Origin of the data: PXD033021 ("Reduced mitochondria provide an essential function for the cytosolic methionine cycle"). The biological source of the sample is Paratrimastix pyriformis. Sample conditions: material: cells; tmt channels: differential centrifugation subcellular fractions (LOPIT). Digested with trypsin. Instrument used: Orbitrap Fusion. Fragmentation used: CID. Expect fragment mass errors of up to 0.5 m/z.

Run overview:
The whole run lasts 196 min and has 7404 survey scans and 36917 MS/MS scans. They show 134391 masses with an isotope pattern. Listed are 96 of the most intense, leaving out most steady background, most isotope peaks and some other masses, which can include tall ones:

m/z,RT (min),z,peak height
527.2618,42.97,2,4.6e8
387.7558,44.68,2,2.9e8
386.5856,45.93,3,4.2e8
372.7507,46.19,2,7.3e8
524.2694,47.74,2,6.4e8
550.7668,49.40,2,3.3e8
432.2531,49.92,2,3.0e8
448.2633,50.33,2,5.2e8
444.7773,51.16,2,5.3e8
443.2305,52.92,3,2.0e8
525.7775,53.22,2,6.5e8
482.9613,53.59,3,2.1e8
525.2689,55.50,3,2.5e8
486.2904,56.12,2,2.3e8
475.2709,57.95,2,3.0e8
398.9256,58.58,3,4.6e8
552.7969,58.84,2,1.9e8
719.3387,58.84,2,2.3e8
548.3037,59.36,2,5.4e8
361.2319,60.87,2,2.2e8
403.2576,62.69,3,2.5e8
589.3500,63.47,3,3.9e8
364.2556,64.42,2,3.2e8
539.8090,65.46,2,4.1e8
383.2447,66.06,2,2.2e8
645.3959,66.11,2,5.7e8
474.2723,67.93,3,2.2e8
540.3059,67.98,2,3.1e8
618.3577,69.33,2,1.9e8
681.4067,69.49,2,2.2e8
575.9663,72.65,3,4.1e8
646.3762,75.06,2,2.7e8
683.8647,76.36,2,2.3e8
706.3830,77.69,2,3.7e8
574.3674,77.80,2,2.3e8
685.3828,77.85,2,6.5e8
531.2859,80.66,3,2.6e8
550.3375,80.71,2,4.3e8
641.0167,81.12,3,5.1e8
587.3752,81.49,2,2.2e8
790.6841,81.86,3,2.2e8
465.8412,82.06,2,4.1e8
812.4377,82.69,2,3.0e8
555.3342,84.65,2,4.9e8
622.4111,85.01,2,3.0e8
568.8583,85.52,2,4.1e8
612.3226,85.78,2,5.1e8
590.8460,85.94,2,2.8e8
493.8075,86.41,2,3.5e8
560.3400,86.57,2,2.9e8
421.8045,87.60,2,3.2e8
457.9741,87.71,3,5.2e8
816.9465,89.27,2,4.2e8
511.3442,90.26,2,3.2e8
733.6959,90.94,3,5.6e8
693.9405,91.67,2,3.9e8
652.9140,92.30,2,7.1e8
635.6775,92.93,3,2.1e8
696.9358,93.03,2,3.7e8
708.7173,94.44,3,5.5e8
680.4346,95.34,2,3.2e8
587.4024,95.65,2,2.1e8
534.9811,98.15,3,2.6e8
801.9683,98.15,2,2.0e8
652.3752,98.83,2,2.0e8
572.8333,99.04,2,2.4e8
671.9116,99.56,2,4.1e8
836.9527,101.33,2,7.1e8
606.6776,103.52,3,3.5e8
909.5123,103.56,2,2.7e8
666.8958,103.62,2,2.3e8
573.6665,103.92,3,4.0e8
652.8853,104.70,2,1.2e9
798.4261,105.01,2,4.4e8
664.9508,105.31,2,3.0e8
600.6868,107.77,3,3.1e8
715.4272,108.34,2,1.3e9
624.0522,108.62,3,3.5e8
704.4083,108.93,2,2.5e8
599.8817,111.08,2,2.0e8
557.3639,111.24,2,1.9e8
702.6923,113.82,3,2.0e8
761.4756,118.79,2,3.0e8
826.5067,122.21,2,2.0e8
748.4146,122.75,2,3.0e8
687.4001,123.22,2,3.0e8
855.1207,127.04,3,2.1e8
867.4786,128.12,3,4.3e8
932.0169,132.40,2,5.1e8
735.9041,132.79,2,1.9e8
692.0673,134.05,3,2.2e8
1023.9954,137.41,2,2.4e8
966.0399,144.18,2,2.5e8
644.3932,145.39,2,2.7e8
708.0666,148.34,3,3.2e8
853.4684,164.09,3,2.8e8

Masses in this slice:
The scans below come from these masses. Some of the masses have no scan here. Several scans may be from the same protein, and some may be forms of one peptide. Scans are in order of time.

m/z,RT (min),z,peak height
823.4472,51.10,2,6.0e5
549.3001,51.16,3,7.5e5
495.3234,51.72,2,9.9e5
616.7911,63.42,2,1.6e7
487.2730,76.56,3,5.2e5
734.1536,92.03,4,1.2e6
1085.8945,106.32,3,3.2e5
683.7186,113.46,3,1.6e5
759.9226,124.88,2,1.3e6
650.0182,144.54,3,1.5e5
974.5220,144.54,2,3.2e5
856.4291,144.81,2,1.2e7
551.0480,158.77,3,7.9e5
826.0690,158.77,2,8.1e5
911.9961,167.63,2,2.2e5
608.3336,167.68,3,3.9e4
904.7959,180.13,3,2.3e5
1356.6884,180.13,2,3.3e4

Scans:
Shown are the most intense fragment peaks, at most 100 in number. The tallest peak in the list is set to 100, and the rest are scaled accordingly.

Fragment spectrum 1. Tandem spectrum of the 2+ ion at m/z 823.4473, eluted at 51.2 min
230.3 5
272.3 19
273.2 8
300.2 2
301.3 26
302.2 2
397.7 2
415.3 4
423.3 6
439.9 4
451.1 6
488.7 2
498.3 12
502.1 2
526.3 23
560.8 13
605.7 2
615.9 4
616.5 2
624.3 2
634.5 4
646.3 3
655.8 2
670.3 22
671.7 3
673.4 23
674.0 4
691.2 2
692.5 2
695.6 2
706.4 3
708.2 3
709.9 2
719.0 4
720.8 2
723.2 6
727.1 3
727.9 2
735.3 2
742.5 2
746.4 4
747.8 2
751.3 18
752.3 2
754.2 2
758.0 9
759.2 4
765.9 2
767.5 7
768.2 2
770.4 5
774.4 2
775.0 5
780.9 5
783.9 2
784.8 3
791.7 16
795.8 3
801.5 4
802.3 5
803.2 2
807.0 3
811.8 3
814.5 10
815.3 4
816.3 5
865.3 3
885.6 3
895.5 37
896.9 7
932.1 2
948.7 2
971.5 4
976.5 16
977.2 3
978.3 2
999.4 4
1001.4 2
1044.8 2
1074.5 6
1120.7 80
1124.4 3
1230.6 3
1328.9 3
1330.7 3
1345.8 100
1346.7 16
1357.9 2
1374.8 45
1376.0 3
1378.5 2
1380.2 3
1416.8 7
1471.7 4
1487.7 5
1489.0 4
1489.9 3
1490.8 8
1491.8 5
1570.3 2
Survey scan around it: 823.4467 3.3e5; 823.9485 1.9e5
Matched peaks: [(272.3, "y2 +PR"), (670.3, "y6"), (895.5, "y8 +PQ"), (1120.7, "y10 +PQ"), (560.8, "y10 2+"), (1345.8, "y12 +PQ"), (673.4, "y12 2+"), (301.3, "b1 +[+229.1629]-A"), (526.3, "b3 +PQ"), (751.3, "b5 +PQ"), (976.5, "b7 +PQ"), (1374.8, "b11"), (1471.7, "b12 +P"), (1230.6, "y11-H2O"), (498.3, "a3"), (814.5, "precursor-H2O 2+"), (752.3, "b5 13C"), (1346.7, "y12 13C"), (1376.0, "b11 13C")]
Match: [+229.1629]-APQPQPQPATEPR
Confidence in the match: very high, 99%

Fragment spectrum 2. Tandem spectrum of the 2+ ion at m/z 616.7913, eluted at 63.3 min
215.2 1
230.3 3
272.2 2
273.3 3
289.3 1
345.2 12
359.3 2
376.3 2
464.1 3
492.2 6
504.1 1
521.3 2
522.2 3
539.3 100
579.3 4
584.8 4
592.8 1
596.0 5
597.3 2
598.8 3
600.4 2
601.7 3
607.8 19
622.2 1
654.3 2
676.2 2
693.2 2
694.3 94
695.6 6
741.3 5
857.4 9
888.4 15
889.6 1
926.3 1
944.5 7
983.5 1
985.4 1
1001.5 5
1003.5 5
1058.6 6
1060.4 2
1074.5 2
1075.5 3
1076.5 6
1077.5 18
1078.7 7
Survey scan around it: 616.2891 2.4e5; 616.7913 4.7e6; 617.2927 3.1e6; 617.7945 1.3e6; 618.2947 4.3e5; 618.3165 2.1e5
Matched peaks: [(289.3, "y3 +GGR"), (539.3, "y5 +YS"), (654.3, "y6 +D"), (741.3, "y7 +S"), (888.4, "y8 +F"), (345.2, "b1 +[+229.1629]-D"), (492.2, "b2 +F"), (579.3, "b3 +S"), (694.3, "b4 +D"), (857.4, "b5 +Y"), (944.5, "b6 +S"), (1001.5, "b7 +G"), (1058.6, "b8 +G"), (272.2, "y3-NH3"), (359.3, "y4-NH3"), (521.3, "y5-H2O"), (522.2, "y5-NH3"), (607.8, "precursor-H2O 2+"), (889.6, "y8 13C")]
Match: [+229.1629]-DFSDYSGGR
Confidence in the match: very high, 99%

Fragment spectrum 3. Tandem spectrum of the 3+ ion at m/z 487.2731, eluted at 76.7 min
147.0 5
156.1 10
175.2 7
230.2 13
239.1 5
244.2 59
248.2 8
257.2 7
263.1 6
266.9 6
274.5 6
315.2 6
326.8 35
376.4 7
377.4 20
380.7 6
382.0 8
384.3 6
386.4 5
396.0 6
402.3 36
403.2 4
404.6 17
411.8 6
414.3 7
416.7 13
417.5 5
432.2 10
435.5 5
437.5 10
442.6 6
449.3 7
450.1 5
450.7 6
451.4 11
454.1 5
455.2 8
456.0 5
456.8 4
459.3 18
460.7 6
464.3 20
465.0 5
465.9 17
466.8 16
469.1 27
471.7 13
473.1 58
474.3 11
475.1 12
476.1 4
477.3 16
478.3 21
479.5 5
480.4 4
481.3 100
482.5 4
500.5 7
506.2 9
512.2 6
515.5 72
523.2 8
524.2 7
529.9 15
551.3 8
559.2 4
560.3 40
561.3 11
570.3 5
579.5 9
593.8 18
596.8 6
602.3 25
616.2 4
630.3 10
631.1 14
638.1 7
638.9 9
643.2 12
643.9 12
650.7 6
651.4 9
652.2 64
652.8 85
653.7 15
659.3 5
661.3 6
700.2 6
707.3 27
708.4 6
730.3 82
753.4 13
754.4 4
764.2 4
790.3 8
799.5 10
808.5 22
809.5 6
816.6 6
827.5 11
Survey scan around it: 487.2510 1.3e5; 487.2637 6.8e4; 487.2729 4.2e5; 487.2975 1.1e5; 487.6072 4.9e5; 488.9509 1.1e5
Matched peaks: [(175.2, "y1 +R"), (402.3, "y3 +QV"), (515.5, "y4 +I"), (326.8, "y5 2+ +H"), (753.4, "y6 +T"), (377.4, "y6 2+"), (432.2, "b2 +[+229.1629]-MA"), (560.3, "b3 +Q"), (707.3, "b4 +F"), (808.5, "b5 +T"), (473.1, "b6 2+ +H"), (529.9, "b7 2+ +I"), (593.8, "b8 2+ +Q"), (481.3, "precursor-H2O 3+"), (403.2, "y3 13C"), (561.3, "b3 13C"), (708.4, "b4 13C"), (754.4, "y6 13C"), (809.5, "b5 13C")]
Match: [+229.1629]-MAQFTHIQVR
Confidence in the match: very high, 99%

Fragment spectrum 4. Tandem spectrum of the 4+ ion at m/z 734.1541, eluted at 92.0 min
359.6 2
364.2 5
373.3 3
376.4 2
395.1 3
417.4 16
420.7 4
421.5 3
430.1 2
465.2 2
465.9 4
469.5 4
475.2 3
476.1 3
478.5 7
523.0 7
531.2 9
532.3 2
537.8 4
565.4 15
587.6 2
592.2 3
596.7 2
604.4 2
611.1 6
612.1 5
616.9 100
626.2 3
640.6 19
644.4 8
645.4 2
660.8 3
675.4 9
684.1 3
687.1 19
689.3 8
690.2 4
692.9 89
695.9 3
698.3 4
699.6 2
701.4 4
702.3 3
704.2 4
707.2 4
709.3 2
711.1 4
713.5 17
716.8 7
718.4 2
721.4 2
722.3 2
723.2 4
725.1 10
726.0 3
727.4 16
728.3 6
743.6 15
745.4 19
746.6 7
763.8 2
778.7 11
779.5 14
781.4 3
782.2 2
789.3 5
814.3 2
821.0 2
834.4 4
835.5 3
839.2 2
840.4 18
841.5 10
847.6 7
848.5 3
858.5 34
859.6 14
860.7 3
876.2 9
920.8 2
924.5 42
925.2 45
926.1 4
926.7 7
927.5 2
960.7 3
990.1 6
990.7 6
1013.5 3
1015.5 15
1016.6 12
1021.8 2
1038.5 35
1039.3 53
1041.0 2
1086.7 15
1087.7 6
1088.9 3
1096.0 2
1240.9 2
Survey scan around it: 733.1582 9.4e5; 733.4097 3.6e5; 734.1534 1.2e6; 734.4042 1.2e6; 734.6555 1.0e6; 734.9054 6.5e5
Matched peaks: [(475.2, "y4"), (604.4, "y5 +E"), (1015.5, "y10"), (743.6, "y12 2+ +IK[+229.1629]"), (778.7, "y13 2+ +A"), (847.6, "y14 2+ +H"), (565.4, "y14 3+"), (876.2, "y15 2+ +G"), (924.5, "y16 2+ +P"), (616.9, "y16 3+"), (990.1, "y17 2+ +M"), (1038.5, "y18 2+ +P"), (692.9, "y18 3+"), (531.2, "b3 +[+229.1629]-AET"), (644.4, "b4 +L"), (745.4, "b5 +T"), (858.5, "b6 +I"), (1086.7, "b8 +PM"), (725.1, "b12 2+"), (640.6, "b14 3+ +IK[+229.1629]"), (727.4, "b5-H2O"), (840.4, "b6-H2O"), (687.1, "y11 2+ or y18-H2O 3+"), (532.3, "b3 13C"), (645.4, "b4 13C"), (728.3, "b5-H2O 13C"), (746.6, "b5 13C"), (841.5, "b6-H2O 13C"), (859.6, "b6 13C"), (1016.6, "y10 13C"), (1087.7, "b8 13C")]
Match: [+229.1629]-AETLTIPMPGHAIK[+229.1629]PGGAEEAQTR
Confidence in the match: very high, 99%

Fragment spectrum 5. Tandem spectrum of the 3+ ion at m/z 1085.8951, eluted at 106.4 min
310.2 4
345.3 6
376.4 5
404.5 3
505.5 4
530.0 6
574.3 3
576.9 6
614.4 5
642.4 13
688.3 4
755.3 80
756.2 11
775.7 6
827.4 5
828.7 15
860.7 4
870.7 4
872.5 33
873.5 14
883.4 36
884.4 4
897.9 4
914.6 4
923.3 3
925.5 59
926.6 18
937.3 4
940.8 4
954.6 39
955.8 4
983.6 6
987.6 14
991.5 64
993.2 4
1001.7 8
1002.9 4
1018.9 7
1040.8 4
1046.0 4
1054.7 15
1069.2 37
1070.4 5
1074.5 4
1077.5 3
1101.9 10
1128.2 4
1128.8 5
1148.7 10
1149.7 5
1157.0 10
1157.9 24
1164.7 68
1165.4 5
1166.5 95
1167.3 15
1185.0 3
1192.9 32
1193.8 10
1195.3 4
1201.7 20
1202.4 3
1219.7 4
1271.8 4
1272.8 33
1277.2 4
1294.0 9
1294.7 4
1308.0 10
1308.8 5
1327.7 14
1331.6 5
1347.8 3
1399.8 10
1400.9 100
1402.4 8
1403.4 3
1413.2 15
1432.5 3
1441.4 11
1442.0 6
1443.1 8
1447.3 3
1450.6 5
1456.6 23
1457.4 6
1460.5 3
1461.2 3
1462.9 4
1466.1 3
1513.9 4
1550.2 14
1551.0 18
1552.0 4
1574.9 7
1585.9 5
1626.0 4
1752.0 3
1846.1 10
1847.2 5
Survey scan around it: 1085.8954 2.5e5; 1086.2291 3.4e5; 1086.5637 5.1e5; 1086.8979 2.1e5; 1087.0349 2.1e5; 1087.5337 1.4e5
Matched peaks: -
Match: unidentified

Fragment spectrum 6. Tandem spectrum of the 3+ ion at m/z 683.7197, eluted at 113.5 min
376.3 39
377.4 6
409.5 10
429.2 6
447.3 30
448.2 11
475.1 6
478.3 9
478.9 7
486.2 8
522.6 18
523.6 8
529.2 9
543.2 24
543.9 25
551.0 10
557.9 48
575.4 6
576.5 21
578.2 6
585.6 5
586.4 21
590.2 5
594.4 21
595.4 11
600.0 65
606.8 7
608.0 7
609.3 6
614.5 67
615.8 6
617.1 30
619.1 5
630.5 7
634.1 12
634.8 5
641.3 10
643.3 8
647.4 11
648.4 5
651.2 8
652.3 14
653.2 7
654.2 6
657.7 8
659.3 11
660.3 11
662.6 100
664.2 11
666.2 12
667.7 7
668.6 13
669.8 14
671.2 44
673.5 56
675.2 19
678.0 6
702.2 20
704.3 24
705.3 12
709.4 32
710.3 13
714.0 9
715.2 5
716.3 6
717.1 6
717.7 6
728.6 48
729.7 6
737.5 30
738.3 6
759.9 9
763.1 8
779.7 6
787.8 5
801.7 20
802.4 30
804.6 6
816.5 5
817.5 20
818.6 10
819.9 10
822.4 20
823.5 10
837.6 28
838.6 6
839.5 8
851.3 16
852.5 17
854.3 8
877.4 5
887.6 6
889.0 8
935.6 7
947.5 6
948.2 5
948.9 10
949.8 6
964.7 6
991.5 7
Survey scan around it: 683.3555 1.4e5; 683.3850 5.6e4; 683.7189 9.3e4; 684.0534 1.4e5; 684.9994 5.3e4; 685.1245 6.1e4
Matched peaks: [(376.3, "y1 +K[+229.1629]"), (447.3, "y2 +A"), (594.4, "y3 +F"), (709.4, "y4 +D"), (822.4, "y5 +I"), (935.6, "y6 +L"), (617.1, "y9 2+ +PEA"), (817.5, "b5"), (409.5, "b5 2+"), (522.6, "b7 2+ +PE"), (557.9, "b8 2+ +A"), (614.5, "b9 2+ +L"), (671.2, "b10 2+ +I"), (728.6, "b11 2+ +D"), (837.6, "b13 2+ +FA"), (478.3, "a2"), (377.4, "y1 13C"), (448.2, "y2 13C"), (595.4, "y3 13C"), (710.3, "y4 13C"), (818.6, "b5 13C"), (823.5, "y5 13C")]
Match: [+229.1629]-YISSHPEALIDFAK[+229.1629]
Confidence in the match: high, 85%
Other contenders: something unlisted, very low, 15%

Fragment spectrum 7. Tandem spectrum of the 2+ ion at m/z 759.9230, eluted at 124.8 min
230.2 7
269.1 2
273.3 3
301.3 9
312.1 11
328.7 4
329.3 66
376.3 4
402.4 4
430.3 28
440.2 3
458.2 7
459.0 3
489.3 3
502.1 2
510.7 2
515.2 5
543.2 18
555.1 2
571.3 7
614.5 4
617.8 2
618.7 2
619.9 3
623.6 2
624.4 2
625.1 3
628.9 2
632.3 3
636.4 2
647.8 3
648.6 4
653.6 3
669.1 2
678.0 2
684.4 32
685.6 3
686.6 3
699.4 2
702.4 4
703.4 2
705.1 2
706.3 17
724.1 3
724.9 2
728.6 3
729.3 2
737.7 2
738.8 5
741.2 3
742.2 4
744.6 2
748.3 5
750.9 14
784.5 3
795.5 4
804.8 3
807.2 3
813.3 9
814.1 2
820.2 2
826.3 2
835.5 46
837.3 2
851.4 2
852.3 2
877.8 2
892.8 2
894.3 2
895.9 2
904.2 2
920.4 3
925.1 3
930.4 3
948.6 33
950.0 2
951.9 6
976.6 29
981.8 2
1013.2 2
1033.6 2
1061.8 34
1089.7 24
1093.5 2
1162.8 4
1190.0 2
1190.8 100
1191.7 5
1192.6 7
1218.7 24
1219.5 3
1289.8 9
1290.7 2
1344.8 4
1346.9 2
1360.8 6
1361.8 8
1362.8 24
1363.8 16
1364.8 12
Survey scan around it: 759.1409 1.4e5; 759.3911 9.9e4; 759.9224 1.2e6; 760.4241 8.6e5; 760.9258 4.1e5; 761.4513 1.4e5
Matched peaks: [(329.3, "y3 +PGR"), (458.2, "y4 +E"), (571.3, "y5 +L"), (684.4, "y6 +L"), (813.3, "y7 +E"), (976.6, "y8 +Y"), (1089.7, "y9 +I"), (1218.7, "y10 +E"), (301.3, "b1 +[+229.1629]-A"), (430.3, "b2 +E"), (543.2, "b3 +I"), (706.3, "b4 +Y"), (835.5, "b5 +E"), (948.6, "b6 +L"), (1061.8, "b7 +L"), (1190.8, "b8 +E"), (1344.8, "b10 +PG"), (312.1, "y3-NH3"), (440.2, "y4-H2O"), (795.5, "y7-H2O"), (273.3, "a1"), (402.4, "a2"), (750.9, "precursor-H2O 2+"), (685.6, "y6 13C"), (814.1, "y7 13C"), (1191.7, "b8 13C")]
Match: [+229.1629]-AEIYELLEPGR
Confidence in the match: very high, 99%

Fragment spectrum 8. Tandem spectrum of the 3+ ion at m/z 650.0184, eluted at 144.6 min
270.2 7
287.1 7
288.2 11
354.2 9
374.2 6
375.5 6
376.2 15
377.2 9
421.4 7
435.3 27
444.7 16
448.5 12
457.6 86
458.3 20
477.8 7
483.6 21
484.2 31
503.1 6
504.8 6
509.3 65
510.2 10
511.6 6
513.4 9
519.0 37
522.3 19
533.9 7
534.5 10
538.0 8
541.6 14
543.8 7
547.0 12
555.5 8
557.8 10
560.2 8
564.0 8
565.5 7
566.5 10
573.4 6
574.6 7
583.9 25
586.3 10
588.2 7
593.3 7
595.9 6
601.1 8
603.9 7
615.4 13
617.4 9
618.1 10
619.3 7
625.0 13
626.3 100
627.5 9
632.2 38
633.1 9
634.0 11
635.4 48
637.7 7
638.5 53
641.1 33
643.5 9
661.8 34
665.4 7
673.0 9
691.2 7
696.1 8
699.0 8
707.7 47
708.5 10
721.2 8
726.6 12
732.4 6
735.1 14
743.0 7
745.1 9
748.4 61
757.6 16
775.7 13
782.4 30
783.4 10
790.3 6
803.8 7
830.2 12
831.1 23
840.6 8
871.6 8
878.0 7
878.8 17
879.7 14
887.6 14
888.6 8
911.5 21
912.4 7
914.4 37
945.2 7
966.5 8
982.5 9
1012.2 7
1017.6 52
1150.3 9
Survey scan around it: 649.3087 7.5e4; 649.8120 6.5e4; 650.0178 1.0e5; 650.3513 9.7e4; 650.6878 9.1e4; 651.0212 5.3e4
Matched peaks: [(288.2, "y2 +LR"), (435.3, "y3 +F"), (635.4, "y5 +TV"), (782.4, "y6 +F"), (911.5, "y7 +E"), (982.5, "y8 +A"), (661.8, "y12 2+"), (287.1, "b1 +[+229.1629]-G"), (513.4, "b3 +EP"), (626.3, "b4 +I"), (966.5, "b8"), (484.2, "b8 2+"), (583.9, "b10 2+ +AE"), (707.7, "b12 2+ +FT"), (757.6, "b13 2+ +V"), (831.1, "b14 2+ +F"), (887.6, "b15 2+ +L"), (270.2, "y2-H2O"), (617.4, "y5-H2O"), (699.0, "b12-H2O 2+"), (748.4, "b13-H2O 2+"), (627.5, "b4 13C"), (783.4, "y6 13C"), (912.4, "y7 13C")]
Match: [+229.1629]-GEPIPDGAAEFTVFLR
Confidence in the match: very high, 99%

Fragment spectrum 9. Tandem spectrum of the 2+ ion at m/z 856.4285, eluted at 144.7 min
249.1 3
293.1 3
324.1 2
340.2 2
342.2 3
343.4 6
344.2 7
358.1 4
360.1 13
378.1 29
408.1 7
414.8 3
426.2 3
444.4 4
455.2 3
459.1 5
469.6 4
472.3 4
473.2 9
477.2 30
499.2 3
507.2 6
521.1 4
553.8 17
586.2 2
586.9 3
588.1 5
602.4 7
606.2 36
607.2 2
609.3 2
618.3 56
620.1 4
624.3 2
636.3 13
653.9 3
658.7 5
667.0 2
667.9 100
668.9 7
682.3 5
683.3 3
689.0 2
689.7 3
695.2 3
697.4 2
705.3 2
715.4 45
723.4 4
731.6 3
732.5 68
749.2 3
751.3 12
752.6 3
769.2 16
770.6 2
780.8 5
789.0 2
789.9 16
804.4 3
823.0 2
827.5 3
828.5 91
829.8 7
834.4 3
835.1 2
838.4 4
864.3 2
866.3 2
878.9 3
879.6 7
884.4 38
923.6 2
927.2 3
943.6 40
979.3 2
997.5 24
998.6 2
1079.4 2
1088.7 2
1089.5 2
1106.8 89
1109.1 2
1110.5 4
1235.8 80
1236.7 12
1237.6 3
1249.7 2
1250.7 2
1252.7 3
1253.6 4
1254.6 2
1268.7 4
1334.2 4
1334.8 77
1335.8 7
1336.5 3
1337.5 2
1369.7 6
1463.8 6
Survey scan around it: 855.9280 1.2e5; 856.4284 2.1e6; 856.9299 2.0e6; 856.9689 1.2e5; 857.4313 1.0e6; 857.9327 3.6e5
Matched peaks: [(249.1, "y2 +DD"), (378.1, "y3 +E"), (477.2, "y4 +V"), (606.2, "y5 +E"), (769.2, "y6 +Y"), (884.4, "y7 +D"), (997.5, "y8 +I"), (1110.5, "y9 +I"), (1369.7, "y12 +TGT"), (343.4, "b1 +[+229.1629]-L"), (444.4, "b2 +T"), (602.4, "b4 +GT"), (715.4, "b5 +I"), (828.5, "b6 +I"), (943.6, "b7 +D"), (1106.8, "b8 +Y"), (1235.8, "b9 +E"), (1334.8, "b10 +V"), (1463.8, "b11 +E"), (360.1, "y3-H2O"), (459.1, "y4-H2O"), (751.3, "y6-H2O"), (866.3, "y7-H2O"), (979.3, "y8-H2O"), (697.4, "b5-H2O"), (473.2, "a3"), (607.2, "y5 13C"), (998.6, "y8 13C"), (1236.7, "b9 13C"), (1335.8, "b10 13C")]
Match: [+229.1629]-LTGTIIDYEVEDD
Confidence in the match: very high, 99%

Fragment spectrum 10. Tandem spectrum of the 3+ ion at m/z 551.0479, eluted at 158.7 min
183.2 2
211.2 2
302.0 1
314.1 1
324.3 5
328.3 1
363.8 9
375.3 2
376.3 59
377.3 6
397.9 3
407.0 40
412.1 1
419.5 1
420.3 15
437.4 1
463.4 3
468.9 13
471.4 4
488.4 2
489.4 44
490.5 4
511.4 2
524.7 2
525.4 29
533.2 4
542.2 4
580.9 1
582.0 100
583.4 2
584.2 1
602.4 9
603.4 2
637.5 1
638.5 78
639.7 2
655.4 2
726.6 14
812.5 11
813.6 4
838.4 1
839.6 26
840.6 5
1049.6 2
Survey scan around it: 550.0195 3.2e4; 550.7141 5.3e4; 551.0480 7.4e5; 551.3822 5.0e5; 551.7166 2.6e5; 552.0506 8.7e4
Matched peaks: [(376.3, "y1 +K[+229.1629]"), (489.4, "y2 +L"), (602.4, "y3 +L"), (812.5, "y5 +PL"), (407.0, "y5 2+"), (463.4, "y6 2+ +L"), (542.2, "b3 +[+229.1629]-IQA"), (655.4, "b4 +I"), (726.6, "b5 +A"), (363.8, "b5 2+"), (839.6, "b6 +L"), (420.3, "b6 2+"), (468.9, "b7 2+ +P"), (582.0, "b9 2+ +LL"), (638.5, "b10 2+ +L"), (397.9, "y5-H2O 2+"), (525.4, "b8 2+ or b3-NH3"), (377.3, "y1 13C"), (490.5, "y2 13C"), (603.4, "y3 13C"), (813.6, "y5 13C"), (840.6, "b6 13C")]
Match: [+229.1629]-IQAIALPLLLK[+229.1629]
Confidence in the match: very high, 99%

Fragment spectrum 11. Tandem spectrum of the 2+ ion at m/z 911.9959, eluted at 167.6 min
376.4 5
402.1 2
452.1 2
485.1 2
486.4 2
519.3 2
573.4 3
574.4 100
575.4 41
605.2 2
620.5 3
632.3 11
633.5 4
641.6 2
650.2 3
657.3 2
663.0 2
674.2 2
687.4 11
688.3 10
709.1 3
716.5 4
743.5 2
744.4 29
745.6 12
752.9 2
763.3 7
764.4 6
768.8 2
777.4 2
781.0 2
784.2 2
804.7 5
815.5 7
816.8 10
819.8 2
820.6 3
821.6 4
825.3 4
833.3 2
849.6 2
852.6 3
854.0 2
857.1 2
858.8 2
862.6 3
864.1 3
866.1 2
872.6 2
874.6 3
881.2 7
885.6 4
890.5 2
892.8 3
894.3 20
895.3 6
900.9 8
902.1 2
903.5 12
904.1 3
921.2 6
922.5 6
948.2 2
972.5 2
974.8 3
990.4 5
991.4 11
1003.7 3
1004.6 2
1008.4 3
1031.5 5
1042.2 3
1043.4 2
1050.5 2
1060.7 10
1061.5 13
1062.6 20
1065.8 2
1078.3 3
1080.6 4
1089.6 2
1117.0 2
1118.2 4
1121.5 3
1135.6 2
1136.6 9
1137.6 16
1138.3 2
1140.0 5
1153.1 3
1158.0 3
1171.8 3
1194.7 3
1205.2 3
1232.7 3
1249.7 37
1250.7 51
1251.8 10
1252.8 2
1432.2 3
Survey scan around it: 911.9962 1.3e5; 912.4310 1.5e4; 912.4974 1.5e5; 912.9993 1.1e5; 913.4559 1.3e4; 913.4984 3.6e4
Matched peaks: [(376.4, "y1 +K[+229.1629]"), (574.4, "y3 +PT"), (687.4, "y4 +L"), (744.4, "y5 +G"), (815.5, "y6 +A"), (1003.7, "y8 +TS"), (1060.7, "y9 +G"), (402.1, "b3 +[+42.0106]-MDI"), (650.2, "b5 +TF"), (763.3, "b6 +L"), (1008.4, "b9 +GTS"), (1136.6, "b11 +AG"), (1249.7, "b12 +L"), (816.8, "y14-H2O 2+"), (632.3, "b5-H2O"), (990.4, "b9-H2O"), (991.4, "b9-NH3"), (1061.5, "b10-H2O"), (575.4, "y3 13C"), (633.5, "b5-H2O 13C"), (745.6, "y5 13C")]
Match: [+42.0106]-MDITFLGTSAGLPTK[+229.1629]
Confidence in the match: very high, 99%

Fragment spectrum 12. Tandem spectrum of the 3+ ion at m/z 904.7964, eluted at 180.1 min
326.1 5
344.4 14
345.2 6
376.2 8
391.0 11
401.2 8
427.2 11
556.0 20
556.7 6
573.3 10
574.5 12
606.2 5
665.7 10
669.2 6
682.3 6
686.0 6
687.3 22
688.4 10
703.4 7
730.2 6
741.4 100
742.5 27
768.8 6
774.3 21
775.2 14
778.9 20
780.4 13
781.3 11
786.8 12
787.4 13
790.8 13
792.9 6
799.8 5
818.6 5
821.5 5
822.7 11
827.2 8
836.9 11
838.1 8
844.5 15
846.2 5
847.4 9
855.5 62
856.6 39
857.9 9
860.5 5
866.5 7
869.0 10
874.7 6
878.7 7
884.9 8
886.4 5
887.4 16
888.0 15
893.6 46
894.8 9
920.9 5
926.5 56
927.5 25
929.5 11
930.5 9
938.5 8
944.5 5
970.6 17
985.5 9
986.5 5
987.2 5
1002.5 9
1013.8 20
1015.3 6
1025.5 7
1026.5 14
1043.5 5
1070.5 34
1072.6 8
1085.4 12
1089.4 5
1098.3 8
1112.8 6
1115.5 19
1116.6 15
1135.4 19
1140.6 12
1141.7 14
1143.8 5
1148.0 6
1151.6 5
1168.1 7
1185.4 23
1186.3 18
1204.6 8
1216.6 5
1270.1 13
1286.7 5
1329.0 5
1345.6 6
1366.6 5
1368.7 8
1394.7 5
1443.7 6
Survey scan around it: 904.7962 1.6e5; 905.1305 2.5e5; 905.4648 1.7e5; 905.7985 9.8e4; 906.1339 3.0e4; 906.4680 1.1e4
Matched peaks: [(401.2, "y3 +ILR"), (741.4, "y6 +PDQ"), (855.5, "y7 +N"), (926.5, "y8 +A"), (1025.5, "y9 +V"), (1140.6, "y10 +D"), (1368.7, "y12 +DL"), (1013.8, "y18 2+"), (1070.5, "y19 2+ +L"), (1185.4, "y21 2+ +TE"), (687.3, "b6"), (774.3, "b7 +S"), (1002.5, "b9 +NN"), (1115.5, "b10 +L"), (1216.6, "b11 +T"), (730.2, "b13 2+ +QD"), (787.4, "b14 2+ +L"), (844.5, "b15 2+ +D"), (893.6, "b16 2+ +V"), (929.5, "b17 2+ +A"), (326.1, "b3-H2O"), (427.2, "b4-H2O"), (884.9, "b16-H2O 2+"), (688.4, "b6 13C"), (742.5, "y6 13C"), (775.2, "b7 13C"), (856.6, "y7 13C"), (927.5, "y8 13C"), (1116.6, "b10 13C")]
Match: [+42.0106]-STITELSNNLTQDLDVANPDQILR
Confidence in the match: very high, 99%

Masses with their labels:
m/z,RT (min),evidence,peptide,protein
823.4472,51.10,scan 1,[+229.1629]-APQPQPQPATEPR,RNA helicase (A0ABQ8UBL3)
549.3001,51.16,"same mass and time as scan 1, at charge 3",[+229.1629]-APQPQPQPATEPR,RNA helicase (A0ABQ8UBL3)
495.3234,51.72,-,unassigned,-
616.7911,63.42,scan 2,[+229.1629]-DFSDYSGGR,Uncharacterized protein (A0ABQ8U8U3)
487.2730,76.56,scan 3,[+229.1629]-MAQFTHIQVR,RNA helicase (A0ABQ8UBL3)
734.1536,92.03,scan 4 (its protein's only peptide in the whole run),[+229.1629]-AETLTIPMPGHAIK[+229.1629]PGGAEEAQTR,Autophagy-related protein 7 (A0ABQ8UU37) (rests on one peptide)
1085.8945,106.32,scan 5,unassigned,-
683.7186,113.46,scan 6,[+229.1629]-YISSHPEALIDFAK[+229.1629],RNA helicase (A0ABQ8UBL3)
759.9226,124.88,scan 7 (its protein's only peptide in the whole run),[+229.1629]-AEIYELLEPGR,DNA ligase III (A0ABQ8USF0) (rests on one peptide)
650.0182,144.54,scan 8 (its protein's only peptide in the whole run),[+229.1629]-GEPIPDGAAEFTVFLR,Tubulin-tyrosine ligase family protein (A0ABQ8UQ97) (rests on one peptide)
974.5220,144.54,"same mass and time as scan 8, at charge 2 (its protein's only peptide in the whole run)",[+229.1629]-GEPIPDGAAEFTVFLR,Tubulin-tyrosine ligase family protein (A0ABQ8UQ97) (rests on one peptide)
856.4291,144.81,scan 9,[+229.1629]-LTGTIIDYEVEDD,Uncharacterized protein (A0ABQ8U8U3)
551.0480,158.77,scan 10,[+229.1629]-IQAIALPLLLK[+229.1629],RNA helicase (A0ABQ8UBL3)
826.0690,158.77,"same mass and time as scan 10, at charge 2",[+229.1629]-IQAIALPLLLK[+229.1629],RNA helicase (A0ABQ8UBL3)
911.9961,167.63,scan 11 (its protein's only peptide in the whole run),[+42.0106]-MDITFLGTSAGLPTK[+229.1629],Zinc phosphodiesterase ELAC protein 1 (A0ABQ8UGS1) (rests on one peptide)
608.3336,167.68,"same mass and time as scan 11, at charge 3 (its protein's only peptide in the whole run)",[+42.0106]-MDITFLGTSAGLPTK[+229.1629],Zinc phosphodiesterase ELAC protein 1 (A0ABQ8UGS1) (rests on one peptide)
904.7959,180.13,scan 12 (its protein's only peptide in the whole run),[+42.0106]-STITELSNNLTQDLDVANPDQILR,Glucokinase regulatory protein (A0ABQ8UCW1) (rests on one peptide)
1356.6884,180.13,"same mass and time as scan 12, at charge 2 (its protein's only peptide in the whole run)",[+42.0106]-STITELSNNLTQDLDVANPDQILR,Glucokinase regulatory protein (A0ABQ8UCW1) (rests on one peptide)

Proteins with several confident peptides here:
- Scans 1, 3, 6 and 10: 4 peptides of RNA helicase (PAPYR_8073, A0ABQ8UBL3). These scans cover residues 48-58, 115-124, 514-526 and 582-595 of its 824 residues.
- Scans 2 and 9: 2 peptides of Uncharacterized protein (PAPYR_9220, A0ABQ8U8U3). These scans cover residues 88-96 and 170-182 of its 182 residues.